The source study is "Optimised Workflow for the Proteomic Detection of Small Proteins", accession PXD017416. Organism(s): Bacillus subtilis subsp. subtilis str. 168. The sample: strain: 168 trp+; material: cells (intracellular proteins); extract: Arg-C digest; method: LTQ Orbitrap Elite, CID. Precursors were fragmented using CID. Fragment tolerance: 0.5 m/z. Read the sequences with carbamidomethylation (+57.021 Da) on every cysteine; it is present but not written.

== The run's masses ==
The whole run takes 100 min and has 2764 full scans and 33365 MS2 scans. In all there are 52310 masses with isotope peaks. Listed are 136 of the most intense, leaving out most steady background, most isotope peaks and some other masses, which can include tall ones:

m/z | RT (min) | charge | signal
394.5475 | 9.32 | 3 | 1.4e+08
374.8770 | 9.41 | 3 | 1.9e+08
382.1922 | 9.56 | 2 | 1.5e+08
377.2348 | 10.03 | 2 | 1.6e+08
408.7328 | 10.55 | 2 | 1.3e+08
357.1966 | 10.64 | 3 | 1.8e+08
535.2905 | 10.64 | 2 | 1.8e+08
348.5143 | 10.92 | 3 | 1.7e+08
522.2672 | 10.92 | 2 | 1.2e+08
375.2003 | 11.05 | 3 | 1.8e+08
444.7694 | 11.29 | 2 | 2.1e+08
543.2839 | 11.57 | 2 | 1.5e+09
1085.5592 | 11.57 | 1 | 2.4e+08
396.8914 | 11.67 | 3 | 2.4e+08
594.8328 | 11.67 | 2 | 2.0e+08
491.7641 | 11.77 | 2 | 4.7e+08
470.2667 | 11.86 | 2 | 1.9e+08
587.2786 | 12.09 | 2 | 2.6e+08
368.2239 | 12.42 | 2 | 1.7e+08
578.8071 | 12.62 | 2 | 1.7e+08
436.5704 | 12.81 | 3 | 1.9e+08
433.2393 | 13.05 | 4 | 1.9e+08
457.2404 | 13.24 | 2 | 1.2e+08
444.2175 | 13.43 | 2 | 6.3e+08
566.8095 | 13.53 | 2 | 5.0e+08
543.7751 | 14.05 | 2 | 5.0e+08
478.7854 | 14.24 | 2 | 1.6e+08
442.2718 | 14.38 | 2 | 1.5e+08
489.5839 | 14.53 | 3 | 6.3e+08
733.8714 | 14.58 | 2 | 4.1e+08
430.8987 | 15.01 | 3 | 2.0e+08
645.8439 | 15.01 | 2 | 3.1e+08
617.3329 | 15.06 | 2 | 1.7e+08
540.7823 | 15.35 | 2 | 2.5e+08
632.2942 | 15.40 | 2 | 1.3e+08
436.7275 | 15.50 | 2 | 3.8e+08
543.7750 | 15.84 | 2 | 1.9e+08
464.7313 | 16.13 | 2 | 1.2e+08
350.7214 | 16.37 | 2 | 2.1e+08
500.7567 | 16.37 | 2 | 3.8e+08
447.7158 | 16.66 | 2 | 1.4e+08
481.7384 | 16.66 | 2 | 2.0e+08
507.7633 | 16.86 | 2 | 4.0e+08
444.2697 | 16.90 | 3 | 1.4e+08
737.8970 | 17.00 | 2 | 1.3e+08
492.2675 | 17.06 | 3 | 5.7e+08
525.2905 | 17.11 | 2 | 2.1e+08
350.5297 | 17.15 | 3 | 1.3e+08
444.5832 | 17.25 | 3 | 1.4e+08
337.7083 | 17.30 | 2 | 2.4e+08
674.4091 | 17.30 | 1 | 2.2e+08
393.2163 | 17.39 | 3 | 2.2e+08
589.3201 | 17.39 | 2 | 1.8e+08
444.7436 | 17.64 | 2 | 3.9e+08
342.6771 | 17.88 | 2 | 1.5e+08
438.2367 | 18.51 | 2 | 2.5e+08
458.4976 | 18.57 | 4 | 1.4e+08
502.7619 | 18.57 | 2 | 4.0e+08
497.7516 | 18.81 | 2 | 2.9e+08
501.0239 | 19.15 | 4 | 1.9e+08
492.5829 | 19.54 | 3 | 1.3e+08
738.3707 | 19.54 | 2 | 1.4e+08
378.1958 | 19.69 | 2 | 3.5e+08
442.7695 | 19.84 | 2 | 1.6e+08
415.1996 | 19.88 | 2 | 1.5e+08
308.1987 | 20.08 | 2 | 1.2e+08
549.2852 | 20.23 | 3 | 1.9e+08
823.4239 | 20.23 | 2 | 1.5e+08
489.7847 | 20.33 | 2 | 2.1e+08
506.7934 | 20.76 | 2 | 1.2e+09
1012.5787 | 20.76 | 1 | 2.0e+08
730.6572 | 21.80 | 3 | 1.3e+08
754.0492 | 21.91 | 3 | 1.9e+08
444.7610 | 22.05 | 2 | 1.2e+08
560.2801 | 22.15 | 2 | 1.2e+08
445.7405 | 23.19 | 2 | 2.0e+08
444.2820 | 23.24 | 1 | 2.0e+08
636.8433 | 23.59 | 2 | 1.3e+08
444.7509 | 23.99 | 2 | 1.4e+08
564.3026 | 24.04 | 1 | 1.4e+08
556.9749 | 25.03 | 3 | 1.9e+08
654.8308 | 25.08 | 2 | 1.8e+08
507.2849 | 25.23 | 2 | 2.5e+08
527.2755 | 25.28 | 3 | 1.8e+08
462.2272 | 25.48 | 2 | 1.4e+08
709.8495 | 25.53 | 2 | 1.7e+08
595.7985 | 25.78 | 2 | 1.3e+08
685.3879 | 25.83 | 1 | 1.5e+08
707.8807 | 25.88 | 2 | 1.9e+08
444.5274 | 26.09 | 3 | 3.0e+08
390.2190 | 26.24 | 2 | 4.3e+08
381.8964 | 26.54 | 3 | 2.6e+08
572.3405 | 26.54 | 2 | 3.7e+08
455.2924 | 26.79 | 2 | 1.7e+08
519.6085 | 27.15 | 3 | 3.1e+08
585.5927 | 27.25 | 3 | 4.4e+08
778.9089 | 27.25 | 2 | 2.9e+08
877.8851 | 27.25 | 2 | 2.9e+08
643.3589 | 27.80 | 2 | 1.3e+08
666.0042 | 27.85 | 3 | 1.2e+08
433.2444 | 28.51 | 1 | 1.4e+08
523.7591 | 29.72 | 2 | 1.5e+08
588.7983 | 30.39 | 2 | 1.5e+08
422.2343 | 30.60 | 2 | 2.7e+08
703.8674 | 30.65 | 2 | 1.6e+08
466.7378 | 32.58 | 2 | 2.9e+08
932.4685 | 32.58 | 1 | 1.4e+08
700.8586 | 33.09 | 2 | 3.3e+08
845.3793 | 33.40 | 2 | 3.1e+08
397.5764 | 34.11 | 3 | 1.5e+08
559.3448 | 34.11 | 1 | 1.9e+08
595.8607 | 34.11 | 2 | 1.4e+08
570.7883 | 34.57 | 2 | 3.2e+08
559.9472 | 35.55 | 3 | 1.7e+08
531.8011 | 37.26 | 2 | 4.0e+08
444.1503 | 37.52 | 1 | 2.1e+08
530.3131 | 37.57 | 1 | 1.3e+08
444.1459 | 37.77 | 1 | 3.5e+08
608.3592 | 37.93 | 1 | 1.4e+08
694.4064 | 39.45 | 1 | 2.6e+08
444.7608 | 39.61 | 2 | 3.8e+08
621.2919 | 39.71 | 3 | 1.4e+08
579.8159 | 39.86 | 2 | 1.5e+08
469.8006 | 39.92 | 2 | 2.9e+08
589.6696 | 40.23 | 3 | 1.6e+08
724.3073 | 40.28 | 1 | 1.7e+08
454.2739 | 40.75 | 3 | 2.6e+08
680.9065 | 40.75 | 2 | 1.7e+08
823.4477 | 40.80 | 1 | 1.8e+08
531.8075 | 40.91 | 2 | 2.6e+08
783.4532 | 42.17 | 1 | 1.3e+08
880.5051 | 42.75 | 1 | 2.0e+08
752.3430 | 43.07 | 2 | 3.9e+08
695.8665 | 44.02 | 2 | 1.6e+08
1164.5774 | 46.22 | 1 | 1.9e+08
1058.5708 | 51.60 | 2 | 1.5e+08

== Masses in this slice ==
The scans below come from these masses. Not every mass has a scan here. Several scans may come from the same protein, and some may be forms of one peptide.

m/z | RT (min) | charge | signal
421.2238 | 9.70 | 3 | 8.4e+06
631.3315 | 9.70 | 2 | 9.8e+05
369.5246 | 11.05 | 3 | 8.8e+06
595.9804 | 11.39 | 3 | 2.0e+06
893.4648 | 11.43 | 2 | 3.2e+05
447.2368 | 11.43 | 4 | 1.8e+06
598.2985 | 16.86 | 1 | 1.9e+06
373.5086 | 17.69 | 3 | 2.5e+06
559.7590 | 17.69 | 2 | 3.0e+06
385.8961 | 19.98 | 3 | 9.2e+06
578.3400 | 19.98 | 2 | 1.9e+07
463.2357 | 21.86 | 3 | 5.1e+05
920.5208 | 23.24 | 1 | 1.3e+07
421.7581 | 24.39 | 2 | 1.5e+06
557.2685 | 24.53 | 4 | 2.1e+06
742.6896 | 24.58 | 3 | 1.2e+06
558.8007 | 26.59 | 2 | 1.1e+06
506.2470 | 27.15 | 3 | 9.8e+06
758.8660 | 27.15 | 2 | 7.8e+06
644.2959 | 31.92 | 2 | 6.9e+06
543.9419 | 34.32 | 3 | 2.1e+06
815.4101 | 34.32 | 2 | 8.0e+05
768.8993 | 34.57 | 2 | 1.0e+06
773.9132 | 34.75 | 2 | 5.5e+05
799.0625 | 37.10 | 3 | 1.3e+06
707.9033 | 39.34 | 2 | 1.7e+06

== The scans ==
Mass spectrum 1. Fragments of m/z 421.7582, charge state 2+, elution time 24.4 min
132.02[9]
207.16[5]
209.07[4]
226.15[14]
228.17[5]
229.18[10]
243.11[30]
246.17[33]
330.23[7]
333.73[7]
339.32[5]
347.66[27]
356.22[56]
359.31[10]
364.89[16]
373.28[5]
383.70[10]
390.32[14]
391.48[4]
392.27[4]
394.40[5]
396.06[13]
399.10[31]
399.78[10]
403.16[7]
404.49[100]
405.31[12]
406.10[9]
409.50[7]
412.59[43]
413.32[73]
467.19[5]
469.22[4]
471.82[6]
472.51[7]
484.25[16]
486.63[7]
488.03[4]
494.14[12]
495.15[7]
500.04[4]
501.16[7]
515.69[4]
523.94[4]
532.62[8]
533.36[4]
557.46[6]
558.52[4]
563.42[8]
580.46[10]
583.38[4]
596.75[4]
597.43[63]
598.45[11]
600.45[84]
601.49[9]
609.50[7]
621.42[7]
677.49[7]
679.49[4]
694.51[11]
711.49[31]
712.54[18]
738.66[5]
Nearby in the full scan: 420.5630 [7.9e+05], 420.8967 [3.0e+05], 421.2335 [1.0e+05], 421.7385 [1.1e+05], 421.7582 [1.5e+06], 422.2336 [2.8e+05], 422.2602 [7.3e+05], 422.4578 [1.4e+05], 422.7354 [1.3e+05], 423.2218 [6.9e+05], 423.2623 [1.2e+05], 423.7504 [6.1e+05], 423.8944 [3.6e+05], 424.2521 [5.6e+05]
Labelled peaks:
| m/z | ion |
|---|---|
| 132.02 | y1 |
| 226.15 | b2-NH3 |
| 228.17 | y2-H2O |
| 229.18 | y2-NH3 |
| 243.11 | b2 |
| 246.17 | y2 |
| 356.22 | b6²⁺ |
| 359.31 | y3 |
| 364.89 | y6²⁺ |
| 412.59 | prec-H2O²⁺ |
| 484.25 | b4 |
| 580.46 | b5-NH3 |
| 583.38 | y5-NH3 |
| 597.43 | b5 |
| 598.45 | b5 iso1 |
| 600.45 | y5 |
| 601.49 | y5 iso1 |
| 694.51 | b6-NH3 |
| 711.49 | b6 |
| 712.54 | b6 iso1 |
Likeliest peptide: NQKIINL
Posterior probability: 0.99
Source protein: Translation initiation factor IF-3 (infC, P55872)

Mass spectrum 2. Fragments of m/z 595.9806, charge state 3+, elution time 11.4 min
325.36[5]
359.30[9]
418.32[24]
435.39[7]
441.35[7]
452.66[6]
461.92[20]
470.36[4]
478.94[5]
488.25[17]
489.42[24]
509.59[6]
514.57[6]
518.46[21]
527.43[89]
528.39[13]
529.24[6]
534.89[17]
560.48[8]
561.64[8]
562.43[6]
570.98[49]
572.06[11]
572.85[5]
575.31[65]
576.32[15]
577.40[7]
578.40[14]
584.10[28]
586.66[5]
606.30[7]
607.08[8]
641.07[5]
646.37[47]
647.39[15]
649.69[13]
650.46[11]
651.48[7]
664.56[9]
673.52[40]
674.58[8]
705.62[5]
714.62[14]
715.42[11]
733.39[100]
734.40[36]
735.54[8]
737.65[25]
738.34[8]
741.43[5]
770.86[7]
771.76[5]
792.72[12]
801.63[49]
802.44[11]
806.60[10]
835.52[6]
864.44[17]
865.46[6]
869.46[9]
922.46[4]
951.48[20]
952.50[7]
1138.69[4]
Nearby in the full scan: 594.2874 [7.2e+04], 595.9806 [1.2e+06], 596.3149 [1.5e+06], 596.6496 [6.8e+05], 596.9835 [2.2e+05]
Labelled peaks:
| m/z | ion |
|---|---|
| 325.36 | b6²⁺ |
| 359.30 | y3 |
| 418.32 | b8²⁺ |
| 441.35 | b4 |
| 461.92 | b9²⁺ |
| 470.36 | y4-H2O |
| 488.25 | y4 |
| 518.46 | b10-H2O²⁺ |
| 527.43 | b10²⁺ |
| 534.89 | y15³⁺ |
| 570.98 | b11²⁺ |
| 575.31 | y5 |
| 576.32 | y5 iso1 |
| 578.40 | b5 |
| 606.30 | b12²⁺ |
| 646.37 | y6 |
| 647.39 | y6 iso1 |
| 664.56 | y13-H2O²⁺ |
| 673.52 | y13²⁺ |
| 714.62 | b14²⁺ |
| 733.39 | y7 |
| 734.40 | y7 iso1 |
| 737.65 | y14²⁺ |
| 770.86 | b15²⁺ |
| 801.63 | y15²⁺ |
| 806.60 | b16²⁺ |
| 835.52 | b8 |
| 864.44 | y8 |
| 865.46 | y8 iso1 |
| 922.46 | b9 |
| 951.48 | y9 |
| 952.50 | y9 iso1 |
Likeliest peptide: ALKKHAGESMSASEIAR
Posterior probability: 0.99
Source protein: ATP-dependent protease subunit ClpQ (clpQ, P39070)

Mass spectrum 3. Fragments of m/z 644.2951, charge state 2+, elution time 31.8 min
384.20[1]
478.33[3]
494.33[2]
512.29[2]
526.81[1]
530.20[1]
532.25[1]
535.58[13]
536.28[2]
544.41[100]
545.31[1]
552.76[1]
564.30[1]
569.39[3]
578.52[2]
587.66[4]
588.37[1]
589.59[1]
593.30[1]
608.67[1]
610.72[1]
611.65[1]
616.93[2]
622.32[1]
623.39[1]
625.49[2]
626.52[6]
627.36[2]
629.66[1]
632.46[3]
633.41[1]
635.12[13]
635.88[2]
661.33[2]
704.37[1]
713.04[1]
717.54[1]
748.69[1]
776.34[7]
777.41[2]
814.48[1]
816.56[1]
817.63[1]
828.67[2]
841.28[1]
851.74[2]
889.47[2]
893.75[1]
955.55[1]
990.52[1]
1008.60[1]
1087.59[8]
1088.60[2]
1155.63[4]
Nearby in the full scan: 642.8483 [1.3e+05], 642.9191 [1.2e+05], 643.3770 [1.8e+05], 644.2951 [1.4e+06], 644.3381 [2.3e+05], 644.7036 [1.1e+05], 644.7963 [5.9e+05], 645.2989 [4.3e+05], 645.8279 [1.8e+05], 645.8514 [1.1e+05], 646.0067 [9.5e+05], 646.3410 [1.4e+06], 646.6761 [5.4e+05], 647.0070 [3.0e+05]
Labelled peaks:
| m/z | ion |
|---|---|
| 494.33 | b5-H2O |
| 512.29 | b5 |
| 535.58 | y9-H2O²⁺ |
| 544.41 | y9²⁺ |
| 635.12 | prec-H2O²⁺ |
| 661.33 | y5 |
| 776.34 | y6 |
| 777.41 | y6 iso1 |
| 889.47 | y7 |
| 1087.59 | y9 |
| 1088.60 | y9 iso1 |
| 1155.63 | b10 |
Likeliest peptide: LSPTIDEHDFN
Posterior probability: 0.99
Source protein: Translation initiation factor IF-3 (infC, P55872)

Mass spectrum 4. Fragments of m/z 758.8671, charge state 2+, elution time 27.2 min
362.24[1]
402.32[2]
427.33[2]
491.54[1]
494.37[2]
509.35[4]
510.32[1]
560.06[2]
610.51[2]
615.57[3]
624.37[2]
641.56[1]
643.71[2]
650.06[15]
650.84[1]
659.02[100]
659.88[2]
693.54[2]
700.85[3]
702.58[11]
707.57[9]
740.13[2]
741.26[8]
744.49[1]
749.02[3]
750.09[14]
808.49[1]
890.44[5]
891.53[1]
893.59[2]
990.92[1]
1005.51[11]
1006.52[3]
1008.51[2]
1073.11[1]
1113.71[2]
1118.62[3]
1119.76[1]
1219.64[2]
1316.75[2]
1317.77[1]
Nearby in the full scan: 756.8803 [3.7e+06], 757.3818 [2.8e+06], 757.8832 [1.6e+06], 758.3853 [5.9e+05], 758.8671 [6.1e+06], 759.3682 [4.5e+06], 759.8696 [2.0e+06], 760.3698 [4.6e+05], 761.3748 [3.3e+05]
Relative to scan 3, this peptide measures about 229.14 Da heavier. Moved by the same mass, divided by the ion's charge: scan 3's y5 to 890.44 (y7 here), y6 to 1005.51 (y8 here), y7 to 1118.62 (y9 here), y9 to 1316.75 (y11 here), y9²⁺ to 659.02 (y11²⁺ here).
Labelled peaks:
| m/z | ion |
|---|---|
| 362.24 | y3 |
| 494.37 | b5-H2O |
| 509.35 | y4 |
| 510.32 | y4 iso1 |
| 560.06 | y9²⁺ |
| 624.37 | y5 |
| 650.06 | y11-H2O²⁺ |
| 659.02 | y11²⁺ |
| 693.54 | y12-H2O²⁺ |
| 702.58 | y12²⁺ |
| 750.09 | prec-H2O²⁺ |
| 890.44 | y7 |
| 891.53 | y7 iso1 |
| 1005.51 | y8 |
| 1006.52 | y8 iso1 |
| 1008.51 | b9 |
| 1118.62 | y9 |
| 1119.76 | y9 iso1 |
| 1316.75 | y11 |
| 1317.77 | y11 iso1 |
Likeliest peptide: LSPTIDEHDFNTK
Posterior probability: 0.99
Source protein: Translation initiation factor IF-3 (infC, P55872)

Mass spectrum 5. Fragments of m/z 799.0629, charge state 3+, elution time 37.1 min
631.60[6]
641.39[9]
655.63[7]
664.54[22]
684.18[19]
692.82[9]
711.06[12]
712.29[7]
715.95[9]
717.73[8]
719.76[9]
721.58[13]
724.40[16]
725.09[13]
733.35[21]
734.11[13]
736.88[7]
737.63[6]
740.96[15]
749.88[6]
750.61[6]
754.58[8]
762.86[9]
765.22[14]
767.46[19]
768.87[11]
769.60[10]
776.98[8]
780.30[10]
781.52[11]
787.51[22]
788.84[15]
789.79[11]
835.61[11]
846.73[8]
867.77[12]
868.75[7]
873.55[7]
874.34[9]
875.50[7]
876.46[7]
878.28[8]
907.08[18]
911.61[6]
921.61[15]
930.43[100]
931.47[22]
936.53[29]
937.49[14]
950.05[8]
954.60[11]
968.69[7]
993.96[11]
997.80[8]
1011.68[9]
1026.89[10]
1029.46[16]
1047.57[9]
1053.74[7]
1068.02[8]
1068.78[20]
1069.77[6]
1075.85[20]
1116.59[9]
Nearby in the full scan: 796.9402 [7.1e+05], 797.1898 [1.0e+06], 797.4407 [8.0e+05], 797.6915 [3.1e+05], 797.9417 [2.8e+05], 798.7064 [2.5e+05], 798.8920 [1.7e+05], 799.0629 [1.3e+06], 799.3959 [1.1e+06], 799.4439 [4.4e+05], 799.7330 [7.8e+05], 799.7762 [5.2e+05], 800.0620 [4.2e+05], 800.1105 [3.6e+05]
Labelled peaks:
| m/z | ion |
|---|---|
| 641.39 | b6 |
| 664.54 | y11²⁺ |
| 684.18 | b14²⁺ or y12-H2O²⁺ |
| 692.82 | y12²⁺ |
| 721.58 | y13²⁺ |
| 754.58 | b7 |
| 765.22 | y14²⁺ |
| 767.46 | y6 |
| 878.28 | y16²⁺ |
| 930.43 | y7 |
| 931.47 | y7 iso1 |
| 954.60 | b9 |
| 1011.68 | b10 |
| 1029.46 | y8 |
| 1068.78 | b11 |
| 1069.77 | b11 iso1 |
| 1075.85 | y20²⁺ |
| 1116.59 | y9 |
Likeliest peptide: MNPKGIILSGGPNSVYDENSFR
Posterior probability: 0.99
Source protein: GMP synthase [glutamine-hydrolyzing] (guaA, P29727)

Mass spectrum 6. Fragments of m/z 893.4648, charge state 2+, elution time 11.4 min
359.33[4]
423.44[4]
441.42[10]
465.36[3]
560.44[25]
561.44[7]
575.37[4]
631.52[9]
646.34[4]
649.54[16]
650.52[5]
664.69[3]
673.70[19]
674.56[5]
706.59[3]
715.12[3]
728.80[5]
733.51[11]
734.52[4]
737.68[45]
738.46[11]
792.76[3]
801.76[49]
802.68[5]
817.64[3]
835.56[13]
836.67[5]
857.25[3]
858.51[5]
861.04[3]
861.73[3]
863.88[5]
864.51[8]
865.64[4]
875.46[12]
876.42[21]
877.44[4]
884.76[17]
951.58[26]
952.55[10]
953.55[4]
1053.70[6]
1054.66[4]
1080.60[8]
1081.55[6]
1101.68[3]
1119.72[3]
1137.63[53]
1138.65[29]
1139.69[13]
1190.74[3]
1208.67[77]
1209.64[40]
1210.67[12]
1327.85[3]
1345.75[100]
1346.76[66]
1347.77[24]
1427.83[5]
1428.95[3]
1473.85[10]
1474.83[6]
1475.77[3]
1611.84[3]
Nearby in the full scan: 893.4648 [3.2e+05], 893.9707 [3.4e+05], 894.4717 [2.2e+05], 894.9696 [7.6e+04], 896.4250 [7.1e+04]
The same neutral mass as scan 2, in a different charge state and at about the same time. Shared peaks include that scan's y5, y6, y7, y8, y9, y13²⁺, y14²⁺ and y15²⁺.
Labelled peaks:
| m/z | ion |
|---|---|
| 359.33 | y3 |
| 423.44 | b4-H2O |
| 441.42 | b4 |
| 560.44 | b5-H2O |
| 575.37 | y5 |
| 631.52 | b6-H2O |
| 646.34 | y6 |
| 649.54 | b6 |
| 650.52 | b6 iso1 |
| 673.70 | y13²⁺ |
| 706.59 | b7 |
| 733.51 | y7 |
| 734.52 | y7 iso1 |
| 737.68 | y14²⁺ |
| 801.76 | y15²⁺ |
| 817.64 | b8-H2O |
| 835.56 | b8 |
| 836.67 | b8 iso1 |
| 864.51 | y8 |
| 865.64 | y8 iso1 |
| 884.76 | prec-H2O²⁺ |
| 951.58 | y9 |
| 952.55 | y9 iso1 |
| 1053.70 | b10 |
| 1054.66 | b10 iso1 |
| 1080.60 | y10 |
| 1081.55 | y10 iso1 |
| 1119.72 | y11-H2O |
| 1137.63 | y11 |
| 1138.65 | y11 iso1 |
| 1190.74 | y12-H2O |
| 1208.67 | y12 |
| 1209.64 | y12 iso1 |
| 1327.85 | y13-H2O |
| 1345.75 | y13 |
| 1346.76 | y13 iso1 |
| 1427.83 | b14 |
| 1428.95 | b14 iso1 |
| 1473.85 | y14 |
| 1474.83 | y14 iso1 |
| 1611.84 | b16 |
Likeliest peptide: ALKKHAGESMSASEIAR
Posterior probability: 0.99
Source protein: ATP-dependent protease subunit ClpQ (clpQ, P39070)

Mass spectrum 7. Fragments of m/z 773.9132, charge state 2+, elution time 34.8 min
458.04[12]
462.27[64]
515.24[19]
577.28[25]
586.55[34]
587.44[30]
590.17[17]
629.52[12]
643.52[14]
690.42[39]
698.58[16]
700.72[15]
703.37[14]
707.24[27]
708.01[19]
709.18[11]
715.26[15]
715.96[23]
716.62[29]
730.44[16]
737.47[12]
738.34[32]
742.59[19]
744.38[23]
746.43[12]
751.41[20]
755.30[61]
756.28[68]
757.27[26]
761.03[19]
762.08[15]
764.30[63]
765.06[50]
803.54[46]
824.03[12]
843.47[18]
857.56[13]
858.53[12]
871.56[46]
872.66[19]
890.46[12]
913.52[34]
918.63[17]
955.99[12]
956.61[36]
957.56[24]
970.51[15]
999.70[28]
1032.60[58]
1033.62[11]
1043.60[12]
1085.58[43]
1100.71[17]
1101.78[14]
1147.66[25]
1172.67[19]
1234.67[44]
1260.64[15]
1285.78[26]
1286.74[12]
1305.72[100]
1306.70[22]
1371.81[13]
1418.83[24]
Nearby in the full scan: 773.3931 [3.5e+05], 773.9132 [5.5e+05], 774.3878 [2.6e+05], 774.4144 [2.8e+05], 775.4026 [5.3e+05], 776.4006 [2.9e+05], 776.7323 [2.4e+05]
Labelled peaks:
| m/z | ion |
|---|---|
| 462.27 | y4 |
| 515.24 | b5 |
| 577.28 | y5 |
| 629.52 | b6 |
| 643.52 | b12²⁺ |
| 690.42 | y6 |
| 744.38 | b7 |
| 803.54 | y7 |
| 857.56 | b8 |
| 918.63 | y8 |
| 970.51 | b9 |
| 1032.60 | y9 |
| 1033.62 | y9 iso1 |
| 1085.58 | b10 |
| 1147.66 | y10 |
| 1172.67 | b11 |
| 1234.67 | y11 |
| 1285.78 | b12 |
| 1286.74 | b12 iso1 |
| 1305.72 | y12 |
| 1306.70 | y12 iso1 |
| 1418.83 | y13 |
Likeliest peptide: KIASDNDILDSISR
Posterior probability: 0.99
Source protein: Uncharacterized ABC transporter ATP-binding protein YybJ (yybJ, P37494)

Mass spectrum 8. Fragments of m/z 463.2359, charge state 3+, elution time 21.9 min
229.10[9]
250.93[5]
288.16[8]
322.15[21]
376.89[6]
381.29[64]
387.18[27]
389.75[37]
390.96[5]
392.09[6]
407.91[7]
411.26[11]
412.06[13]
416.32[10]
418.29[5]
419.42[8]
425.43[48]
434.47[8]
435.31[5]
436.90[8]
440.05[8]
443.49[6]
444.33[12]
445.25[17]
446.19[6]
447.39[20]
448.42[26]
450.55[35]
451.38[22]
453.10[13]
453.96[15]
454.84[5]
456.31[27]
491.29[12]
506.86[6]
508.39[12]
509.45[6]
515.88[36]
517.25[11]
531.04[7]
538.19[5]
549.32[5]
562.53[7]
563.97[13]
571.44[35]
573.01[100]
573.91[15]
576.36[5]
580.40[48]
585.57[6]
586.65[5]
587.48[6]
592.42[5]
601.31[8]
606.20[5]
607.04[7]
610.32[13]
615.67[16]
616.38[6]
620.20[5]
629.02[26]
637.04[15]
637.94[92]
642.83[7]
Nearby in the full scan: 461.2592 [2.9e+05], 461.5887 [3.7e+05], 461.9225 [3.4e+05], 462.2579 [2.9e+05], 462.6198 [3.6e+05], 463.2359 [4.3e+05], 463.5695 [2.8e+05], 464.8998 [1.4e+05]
Labelled peaks:
| m/z | ion |
|---|---|
| 229.10 | b2 |
| 288.16 | y2 |
| 389.75 | y6²⁺ |
| 416.32 | y3 |
| 447.39 | y7²⁺ |
| 515.88 | y8²⁺ |
| 517.25 | y4 |
| 580.40 | y9²⁺ |
| 610.32 | b5 |
| 637.94 | y10²⁺ |
Likeliest peptide: IDEHDFNTKLR
Posterior probability: 0.99
Source protein: Translation initiation factor IF-3 (infC, P55872)

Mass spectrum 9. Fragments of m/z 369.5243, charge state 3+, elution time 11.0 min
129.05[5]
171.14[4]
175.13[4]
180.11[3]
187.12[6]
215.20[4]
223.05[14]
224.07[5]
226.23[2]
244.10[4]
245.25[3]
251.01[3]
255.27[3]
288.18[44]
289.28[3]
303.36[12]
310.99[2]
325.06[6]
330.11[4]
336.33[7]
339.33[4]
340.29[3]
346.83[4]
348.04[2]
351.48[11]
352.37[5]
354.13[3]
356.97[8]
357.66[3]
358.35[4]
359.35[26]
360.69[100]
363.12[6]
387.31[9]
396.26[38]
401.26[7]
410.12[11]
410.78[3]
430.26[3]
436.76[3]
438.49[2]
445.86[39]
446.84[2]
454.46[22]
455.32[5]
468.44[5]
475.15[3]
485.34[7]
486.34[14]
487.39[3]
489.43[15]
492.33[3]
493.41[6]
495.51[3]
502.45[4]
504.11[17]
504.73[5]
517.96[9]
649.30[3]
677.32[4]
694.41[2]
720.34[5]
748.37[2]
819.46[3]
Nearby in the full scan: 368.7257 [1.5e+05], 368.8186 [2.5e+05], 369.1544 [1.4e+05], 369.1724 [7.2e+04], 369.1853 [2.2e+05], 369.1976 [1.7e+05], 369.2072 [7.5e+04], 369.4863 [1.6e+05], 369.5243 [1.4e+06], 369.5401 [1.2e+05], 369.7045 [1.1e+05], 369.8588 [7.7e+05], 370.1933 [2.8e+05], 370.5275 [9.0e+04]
Labelled peaks:
| m/z | ion |
|---|---|
| 175.13 | y1 |
| 288.18 | y2 |
| 303.36 | y5²⁺ |
| 359.35 | a3 |
| 360.69 | y6²⁺ or b6²⁺ |
| 387.31 | y3 or b3 |
| 410.12 | b7²⁺ |
| 649.30 | b5 |
| 819.46 | b7 |
Likeliest peptide: KEEDFAVLR
Posterior probability: 0.90
Source protein: N-acetylmuramoyl-L-alanine amidase (Peptidoglycan amidase) (pBS72_0970, A0A1J0AKV9)

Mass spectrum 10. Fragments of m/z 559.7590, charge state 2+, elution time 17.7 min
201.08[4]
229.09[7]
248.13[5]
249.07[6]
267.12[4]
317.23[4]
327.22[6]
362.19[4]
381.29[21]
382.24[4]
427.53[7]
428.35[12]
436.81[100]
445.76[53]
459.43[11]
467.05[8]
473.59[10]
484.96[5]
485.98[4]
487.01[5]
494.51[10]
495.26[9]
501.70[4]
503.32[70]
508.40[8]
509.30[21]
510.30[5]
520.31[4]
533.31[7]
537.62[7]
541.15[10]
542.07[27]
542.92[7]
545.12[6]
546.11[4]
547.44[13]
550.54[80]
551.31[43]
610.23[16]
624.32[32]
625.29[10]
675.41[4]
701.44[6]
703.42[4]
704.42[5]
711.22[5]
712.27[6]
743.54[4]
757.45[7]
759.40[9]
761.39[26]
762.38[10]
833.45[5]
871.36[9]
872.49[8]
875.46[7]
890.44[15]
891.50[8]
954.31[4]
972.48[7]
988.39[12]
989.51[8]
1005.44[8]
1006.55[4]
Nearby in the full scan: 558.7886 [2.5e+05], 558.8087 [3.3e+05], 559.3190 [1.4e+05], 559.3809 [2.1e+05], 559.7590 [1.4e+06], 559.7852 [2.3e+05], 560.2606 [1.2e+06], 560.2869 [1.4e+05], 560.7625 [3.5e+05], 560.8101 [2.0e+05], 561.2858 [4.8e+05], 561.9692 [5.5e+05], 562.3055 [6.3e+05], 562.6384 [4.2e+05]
Compared with scan 8, the neutral mass is about 269.18 Da lighter. Shared peaks include that scan's b2 and b5. Moved by the same mass, divided by the ion's charge: scan 8's y4 to 248.13 (y2 here), y8²⁺ to 381.29 (y6²⁺ here), y9²⁺ to 445.76 (y7²⁺ here), y10²⁺ to 503.32 (y8²⁺ here).
Labelled peaks:
| m/z | ion |
|---|---|
| 201.08 | a2 |
| 229.09 | b2 |
| 248.13 | y2 |
| 362.19 | y3 |
| 381.29 | y6²⁺ |
| 445.76 | y7²⁺ |
| 495.26 | b4 |
| 503.32 | y8²⁺ |
| 509.30 | y4 |
| 510.30 | y4 iso1 |
| 550.54 | prec-H2O²⁺ |
| 610.23 | b5 |
| 624.32 | y5 |
| 625.29 | y5 iso1 |
| 757.45 | b6 |
| 761.39 | y6 |
| 762.38 | y6 iso1 |
| 871.36 | b7 |
| 890.44 | y7 |
| 891.50 | y7 iso1 |
| 972.48 | b8 |
| 988.39 | y8-NH3 |
| 989.51 | y8-NH3 iso1 |
| 1005.44 | y8 |
| 1006.55 | y8 iso1 |
Likeliest peptide: IDEHDFNTK
Posterior probability: 0.99
Source protein: Translation initiation factor IF-3 (infC, P55872)

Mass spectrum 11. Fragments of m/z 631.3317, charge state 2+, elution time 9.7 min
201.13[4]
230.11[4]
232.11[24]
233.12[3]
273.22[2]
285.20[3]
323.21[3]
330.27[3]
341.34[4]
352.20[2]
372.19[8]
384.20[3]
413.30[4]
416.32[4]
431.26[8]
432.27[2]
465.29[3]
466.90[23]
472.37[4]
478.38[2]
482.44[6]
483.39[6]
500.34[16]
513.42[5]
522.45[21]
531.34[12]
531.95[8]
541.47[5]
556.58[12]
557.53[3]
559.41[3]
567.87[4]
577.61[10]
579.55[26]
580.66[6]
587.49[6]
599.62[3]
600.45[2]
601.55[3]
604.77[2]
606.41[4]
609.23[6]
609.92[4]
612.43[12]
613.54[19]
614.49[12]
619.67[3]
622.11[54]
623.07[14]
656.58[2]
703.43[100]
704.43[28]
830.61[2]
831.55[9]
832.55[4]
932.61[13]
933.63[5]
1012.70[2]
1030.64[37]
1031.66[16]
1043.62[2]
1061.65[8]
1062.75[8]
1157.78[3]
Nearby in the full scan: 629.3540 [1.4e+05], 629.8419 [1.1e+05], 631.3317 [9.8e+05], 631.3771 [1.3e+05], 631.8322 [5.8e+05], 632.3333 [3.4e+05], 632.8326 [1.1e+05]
Labelled peaks:
| m/z | ion |
|---|---|
| 201.13 | b2 |
| 232.11 | y2 |
| 413.30 | b4-H2O |
| 416.32 | y7²⁺ |
| 431.26 | b4 |
| 432.27 | b4 iso1 |
| 466.90 | y8²⁺ |
| 478.38 | y4 |
| 522.45 | y9-H2O²⁺ |
| 531.34 | y9²⁺ or a5 |
| 541.47 | b5-H2O |
| 559.41 | b5 |
| 606.41 | y5 |
| 622.11 | prec-H2O²⁺ |
| 656.58 | b6 |
| 703.43 | y6 |
| 704.43 | y6 iso1 |
| 831.55 | y7 |
| 832.55 | y7 iso1 |
| 932.61 | y8 |
| 933.63 | y8 iso1 |
| 1012.70 | b9-H2O |
| 1030.64 | b9 |
| 1031.66 | b9 iso1 |
| 1043.62 | y9-H2O |
| 1061.65 | y9 |
Likeliest peptide: TVETKPKMDGR
Posterior probability: 0.99
Source protein: Translation initiation factor IF-3 (infC, P55872)

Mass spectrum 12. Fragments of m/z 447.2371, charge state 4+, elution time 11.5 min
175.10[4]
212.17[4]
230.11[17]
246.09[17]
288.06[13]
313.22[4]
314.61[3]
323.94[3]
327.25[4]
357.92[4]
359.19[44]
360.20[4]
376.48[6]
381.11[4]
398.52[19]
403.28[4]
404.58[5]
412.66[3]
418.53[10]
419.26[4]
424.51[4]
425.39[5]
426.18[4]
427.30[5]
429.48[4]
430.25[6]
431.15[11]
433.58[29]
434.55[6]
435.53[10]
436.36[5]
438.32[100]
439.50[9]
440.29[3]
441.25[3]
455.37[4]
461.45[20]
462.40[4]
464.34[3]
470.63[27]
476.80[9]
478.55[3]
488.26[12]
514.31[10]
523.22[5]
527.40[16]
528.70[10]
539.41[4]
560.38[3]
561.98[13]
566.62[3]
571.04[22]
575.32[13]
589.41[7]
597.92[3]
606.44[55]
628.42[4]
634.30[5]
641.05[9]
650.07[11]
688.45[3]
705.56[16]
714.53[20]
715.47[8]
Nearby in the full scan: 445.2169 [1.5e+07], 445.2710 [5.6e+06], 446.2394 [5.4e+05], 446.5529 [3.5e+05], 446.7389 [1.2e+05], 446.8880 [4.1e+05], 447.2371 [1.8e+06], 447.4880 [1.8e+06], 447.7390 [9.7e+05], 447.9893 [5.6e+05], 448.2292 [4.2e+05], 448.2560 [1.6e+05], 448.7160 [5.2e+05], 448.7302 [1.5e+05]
Same neutral mass as scan 2, at another charge and at about the same time. Shared peaks include scan 2's b8²⁺, b10²⁺, b11²⁺, b12²⁺, b14²⁺, y3, y4 and y5.
Labelled peaks:
| m/z | ion |
|---|---|
| 175.10 | y1 |
| 246.09 | y2 |
| 313.22 | b3 |
| 359.19 | y3 |
| 360.20 | y3 iso1 |
| 418.53 | b8²⁺ |
| 488.26 | y4 |
| 527.40 | b10²⁺ |
| 561.98 | b11-H2O²⁺ |
| 571.04 | b11²⁺ |
| 575.32 | y5 |
| 606.44 | b12²⁺ |
| 650.07 | b13²⁺ |
| 705.56 | b14-H2O²⁺ |
| 714.53 | b14²⁺ |
Likeliest peptide: ALKKHAGESMSASEIAR
Posterior probability: 0.99
Source protein: ATP-dependent protease subunit ClpQ (clpQ, P39070)

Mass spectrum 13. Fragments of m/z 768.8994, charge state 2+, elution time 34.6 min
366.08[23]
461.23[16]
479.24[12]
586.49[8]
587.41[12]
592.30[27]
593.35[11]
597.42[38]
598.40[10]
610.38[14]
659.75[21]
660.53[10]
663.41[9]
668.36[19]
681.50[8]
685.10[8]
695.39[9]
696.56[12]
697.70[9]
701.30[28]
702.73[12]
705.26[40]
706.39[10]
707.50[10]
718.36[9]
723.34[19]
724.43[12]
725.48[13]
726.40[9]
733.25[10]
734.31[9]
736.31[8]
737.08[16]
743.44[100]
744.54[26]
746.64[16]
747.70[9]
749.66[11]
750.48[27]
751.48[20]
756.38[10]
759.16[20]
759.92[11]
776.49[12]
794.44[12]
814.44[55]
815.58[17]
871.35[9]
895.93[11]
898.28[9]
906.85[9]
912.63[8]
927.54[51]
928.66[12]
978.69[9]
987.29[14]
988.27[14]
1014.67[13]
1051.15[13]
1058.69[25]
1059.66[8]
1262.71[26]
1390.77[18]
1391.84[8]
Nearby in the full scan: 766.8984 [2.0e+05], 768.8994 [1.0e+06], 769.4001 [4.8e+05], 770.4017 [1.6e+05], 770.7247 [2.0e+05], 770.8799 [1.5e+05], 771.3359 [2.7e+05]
Labelled peaks:
| m/z | ion |
|---|---|
| 366.08 | b3 |
| 461.23 | b4-H2O |
| 479.24 | b4 |
| 586.49 | y10²⁺ |
| 592.30 | b5-H2O |
| 593.35 | b5-H2O iso1 |
| 610.38 | b5 |
| 723.34 | b6 |
| 725.48 | y6-H2O or y12²⁺ |
| 743.44 | y6 |
| 744.54 | y6 iso1 |
| 776.49 | b7-H2O |
| 794.44 | b7 |
| 814.44 | y7 |
| 815.58 | y7 iso1 |
| 927.54 | y8 |
| 928.66 | y8 iso1 |
| 1058.69 | y9 |
| 1059.66 | y9 iso1 |
| 1262.71 | b11 |
| 1390.77 | b12 |
| 1391.84 | b12 iso1 |
Likeliest peptide: SMFLMLAPKNEKQ
Posterior probability: 0.99
Source protein: Translation initiation factor IF-3 (infC, P55872)

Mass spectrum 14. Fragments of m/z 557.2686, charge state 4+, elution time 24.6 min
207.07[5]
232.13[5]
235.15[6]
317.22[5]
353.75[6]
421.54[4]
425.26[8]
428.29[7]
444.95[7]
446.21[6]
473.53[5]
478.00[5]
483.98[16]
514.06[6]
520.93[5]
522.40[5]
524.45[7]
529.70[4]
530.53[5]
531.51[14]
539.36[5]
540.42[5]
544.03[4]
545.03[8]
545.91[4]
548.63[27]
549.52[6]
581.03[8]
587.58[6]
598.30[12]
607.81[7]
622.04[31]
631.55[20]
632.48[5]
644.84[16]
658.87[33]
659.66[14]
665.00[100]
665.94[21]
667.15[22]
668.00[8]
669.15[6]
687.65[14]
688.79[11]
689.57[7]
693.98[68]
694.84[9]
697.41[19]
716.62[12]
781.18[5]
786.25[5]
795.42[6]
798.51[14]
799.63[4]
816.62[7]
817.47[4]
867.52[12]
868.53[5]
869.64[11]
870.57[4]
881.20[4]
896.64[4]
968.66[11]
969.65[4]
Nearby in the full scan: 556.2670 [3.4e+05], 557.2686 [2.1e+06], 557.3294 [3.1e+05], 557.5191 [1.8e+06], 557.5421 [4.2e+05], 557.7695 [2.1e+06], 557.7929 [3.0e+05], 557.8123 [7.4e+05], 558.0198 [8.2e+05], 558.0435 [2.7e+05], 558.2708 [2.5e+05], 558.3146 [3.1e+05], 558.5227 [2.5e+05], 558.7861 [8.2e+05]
Labelled peaks:
| m/z | ion |
|---|---|
| 207.07 | a2 |
| 232.13 | y2 |
| 235.15 | b2 |
| 531.51 | y9²⁺ |
| 581.03 | y10²⁺ |
| 598.30 | y16³⁺ |
| 622.04 | y17³⁺ |
| 631.55 | y11²⁺ |
| 665.00 | y18³⁺ |
| 667.15 | y12²⁺ |
| 693.98 | y19³⁺ |
| 716.62 | y13²⁺ |
| 795.42 | b7 |
| 816.62 | y15²⁺ |
| 896.64 | y16²⁺ |
Likeliest peptide: FSEACAEVATVETKPKMDGR
Posterior probability: 0.99
Source protein: Translation initiation factor IF-3 (infC, P55872)

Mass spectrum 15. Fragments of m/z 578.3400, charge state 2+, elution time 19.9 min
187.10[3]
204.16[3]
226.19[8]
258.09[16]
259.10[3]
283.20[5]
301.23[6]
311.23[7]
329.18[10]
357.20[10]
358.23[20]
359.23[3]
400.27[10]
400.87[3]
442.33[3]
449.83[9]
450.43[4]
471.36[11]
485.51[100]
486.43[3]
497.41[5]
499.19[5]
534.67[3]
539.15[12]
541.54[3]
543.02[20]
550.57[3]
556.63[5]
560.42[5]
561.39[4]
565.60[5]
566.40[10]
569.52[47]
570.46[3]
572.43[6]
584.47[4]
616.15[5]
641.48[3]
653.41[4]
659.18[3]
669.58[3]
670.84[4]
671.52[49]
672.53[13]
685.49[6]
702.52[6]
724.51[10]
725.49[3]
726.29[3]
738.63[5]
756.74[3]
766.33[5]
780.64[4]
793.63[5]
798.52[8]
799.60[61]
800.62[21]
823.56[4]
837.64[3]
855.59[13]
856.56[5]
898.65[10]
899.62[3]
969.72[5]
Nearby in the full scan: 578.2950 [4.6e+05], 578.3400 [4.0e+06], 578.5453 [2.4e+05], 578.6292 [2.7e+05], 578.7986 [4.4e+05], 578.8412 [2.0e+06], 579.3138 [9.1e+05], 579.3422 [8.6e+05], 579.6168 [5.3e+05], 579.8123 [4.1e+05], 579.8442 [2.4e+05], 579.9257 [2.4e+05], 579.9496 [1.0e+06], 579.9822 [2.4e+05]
Labelled peaks:
| m/z | ion |
|---|---|
| 329.18 | a3 |
| 357.20 | y3 or b3 |
| 400.27 | y7²⁺ or b7²⁺ |
| 471.36 | b4 |
| 485.51 | y4 |
| 486.43 | y4 iso1 |
| 566.40 | b5-H2O |
| 569.52 | prec-H2O²⁺ |
| 572.43 | y5 |
| 584.47 | b5 |
| 653.41 | b6-H2O |
| 671.52 | b6 |
| 672.53 | b6 iso1 |
| 685.49 | y6 |
| 799.60 | y7 |
| 800.62 | y7 iso1 |
Likeliest peptide: IKDNLSQPLK
Posterior probability: 0.85
Not ruled out: other, probability 0.15
Source protein: Uncharacterized HTH-type transcriptional regulator YfiF (yfiF, P54722)

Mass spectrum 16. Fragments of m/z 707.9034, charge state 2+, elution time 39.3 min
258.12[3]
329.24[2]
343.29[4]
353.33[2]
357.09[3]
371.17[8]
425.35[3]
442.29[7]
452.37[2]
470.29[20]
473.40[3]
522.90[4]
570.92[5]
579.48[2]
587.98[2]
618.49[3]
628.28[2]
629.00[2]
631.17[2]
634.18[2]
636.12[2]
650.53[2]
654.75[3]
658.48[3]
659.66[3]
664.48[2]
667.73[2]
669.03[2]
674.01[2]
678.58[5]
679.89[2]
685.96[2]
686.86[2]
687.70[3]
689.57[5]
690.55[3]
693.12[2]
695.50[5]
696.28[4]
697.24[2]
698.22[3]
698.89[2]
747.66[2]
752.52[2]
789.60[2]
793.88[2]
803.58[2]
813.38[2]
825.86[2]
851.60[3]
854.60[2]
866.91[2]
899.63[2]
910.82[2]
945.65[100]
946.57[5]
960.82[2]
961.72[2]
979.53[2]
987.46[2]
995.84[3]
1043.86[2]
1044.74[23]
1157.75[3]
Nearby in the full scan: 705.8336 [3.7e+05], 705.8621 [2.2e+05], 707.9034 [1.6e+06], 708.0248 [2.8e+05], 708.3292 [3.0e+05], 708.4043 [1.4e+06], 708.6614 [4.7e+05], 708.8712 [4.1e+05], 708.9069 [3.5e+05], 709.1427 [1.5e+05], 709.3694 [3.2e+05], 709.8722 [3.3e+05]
Labelled peaks:
| m/z | ion |
|---|---|
| 258.12 | b3 |
| 371.17 | b4 |
| 442.29 | a5 |
| 452.37 | b5-H2O |
| 470.29 | b5 |
| 473.40 | y9²⁺ |
| 522.90 | y10²⁺ |
| 618.49 | y6 |
| 650.53 | b7-H2O |
| 945.65 | y9 |
| 946.57 | y9 iso1 |
| 1044.74 | y10 |
| 1157.75 | y11 |
Likeliest peptide: SGLIVPTEGSITIK
Posterior probability: 0.99
Source protein: Uncharacterized ABC transporter ATP-binding protein YybJ (yybJ, P37494)

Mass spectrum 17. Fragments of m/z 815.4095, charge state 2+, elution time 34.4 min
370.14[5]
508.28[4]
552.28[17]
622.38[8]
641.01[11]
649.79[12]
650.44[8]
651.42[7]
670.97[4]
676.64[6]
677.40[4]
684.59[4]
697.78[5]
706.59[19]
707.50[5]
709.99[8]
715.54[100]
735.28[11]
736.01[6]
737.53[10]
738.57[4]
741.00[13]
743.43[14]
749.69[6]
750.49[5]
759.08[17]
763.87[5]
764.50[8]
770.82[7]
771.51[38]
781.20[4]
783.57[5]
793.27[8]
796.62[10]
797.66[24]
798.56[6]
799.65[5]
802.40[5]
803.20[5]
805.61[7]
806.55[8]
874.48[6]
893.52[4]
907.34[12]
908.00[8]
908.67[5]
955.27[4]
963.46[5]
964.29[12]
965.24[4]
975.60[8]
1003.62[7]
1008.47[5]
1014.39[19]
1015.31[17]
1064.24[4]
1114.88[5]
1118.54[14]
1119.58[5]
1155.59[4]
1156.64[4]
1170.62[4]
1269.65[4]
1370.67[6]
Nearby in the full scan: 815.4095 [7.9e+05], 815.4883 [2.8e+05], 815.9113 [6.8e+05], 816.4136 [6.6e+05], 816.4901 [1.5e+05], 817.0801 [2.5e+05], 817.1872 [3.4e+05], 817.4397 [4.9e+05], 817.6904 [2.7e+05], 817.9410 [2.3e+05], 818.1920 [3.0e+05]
Relative to scan 4, this peptide measures about 113.08 Da heavier. The peaks in common include scan 4's b9. Shifted by that mass, divided by the ion's charge: that scan's y4 to 622.38 (y5 here), y5 to 737.53 (y6 here), y7 to 1003.62 (y8 here), y8 to 1118.54 (y9 here), y11²⁺ to 715.54 (y12²⁺ here).
Labelled peaks:
| m/z | ion |
|---|---|
| 622.38 | y5 |
| 706.59 | y12-H2O²⁺ |
| 715.54 | y12²⁺ |
| 737.53 | y6 |
| 738.57 | y6 iso1 |
| 759.08 | y13²⁺ |
| 806.55 | prec-H2O²⁺ |
| 874.48 | y7 |
| 893.52 | b8 |
| 1003.62 | y8 |
| 1008.47 | b9 |
| 1118.54 | y9 |
| 1119.58 | y9 iso1 |
| 1155.59 | b10 |
| 1269.65 | b11 |
| 1370.67 | b12 |
Likeliest peptide: LSPTIDEHDFNTKL
Posterior probability: 0.99
Source protein: Translation initiation factor IF-3 (infC, P55872)

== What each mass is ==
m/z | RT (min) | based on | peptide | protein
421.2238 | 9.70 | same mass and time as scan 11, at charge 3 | TVETKPKMDGR | infC
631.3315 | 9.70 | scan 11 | TVETKPKMDGR | infC
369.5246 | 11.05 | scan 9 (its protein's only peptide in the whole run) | KEEDFAVLR | N-acetylmuramoyl-L-alanine amidase (Peptidoglycan amidase) (A0A1J0AKV9) (rests on one peptide)
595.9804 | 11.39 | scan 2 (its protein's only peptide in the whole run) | ALKKHAGESMSASEIAR | clpQ (rests on one peptide)
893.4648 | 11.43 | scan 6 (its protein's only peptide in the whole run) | ALKKHAGESMSASEIAR | clpQ (rests on one peptide)
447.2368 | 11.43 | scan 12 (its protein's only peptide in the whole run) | ALKKHAGESMSASEIAR | clpQ (rests on one peptide)
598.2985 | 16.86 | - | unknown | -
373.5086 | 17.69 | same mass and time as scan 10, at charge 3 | IDEHDFNTK | infC
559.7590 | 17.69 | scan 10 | IDEHDFNTK | infC
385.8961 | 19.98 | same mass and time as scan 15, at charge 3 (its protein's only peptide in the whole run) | IKDNLSQPLK | yfiF (rests on one peptide)
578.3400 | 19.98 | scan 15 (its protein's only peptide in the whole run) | IKDNLSQPLK | yfiF (rests on one peptide)
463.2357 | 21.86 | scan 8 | IDEHDFNTKLR | infC
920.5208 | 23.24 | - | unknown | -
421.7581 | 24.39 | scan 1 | NQKIINL | infC
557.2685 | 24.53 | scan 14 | FSEACAEVATVETKPKMDGR | infC
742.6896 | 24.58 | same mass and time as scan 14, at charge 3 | FSEACAEVATVETKPKMDGR | infC
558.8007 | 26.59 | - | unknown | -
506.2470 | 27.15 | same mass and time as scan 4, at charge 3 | LSPTIDEHDFNTK | infC
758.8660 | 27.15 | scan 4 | LSPTIDEHDFNTK | infC
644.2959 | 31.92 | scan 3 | LSPTIDEHDFN | infC
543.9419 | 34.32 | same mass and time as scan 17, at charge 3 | LSPTIDEHDFNTKL | infC
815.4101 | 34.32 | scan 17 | LSPTIDEHDFNTKL | infC
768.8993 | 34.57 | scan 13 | SMFLMLAPKNEKQ | infC
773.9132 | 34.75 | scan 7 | KIASDNDILDSISR | yybJ
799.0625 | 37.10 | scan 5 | MNPKGIILSGGPNSVYDENSFR | guaA
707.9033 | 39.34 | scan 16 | SGLIVPTEGSITIK | yybJ

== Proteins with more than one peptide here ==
- Scans 1, 3, 4, 8, 10, 11, 13, 14 and 17: 9 peptides of Translation initiation factor IF-3 (infC, P55872). These scans cover residues 80-86, 91-105 and 141-173 of its 173 residues.
- Scans 7 and 16: 2 peptides of Uncharacterized ABC transporter ATP-binding protein YybJ (yybJ, P37494). These scans cover residues 48-61 and 102-115 of its 218 residues.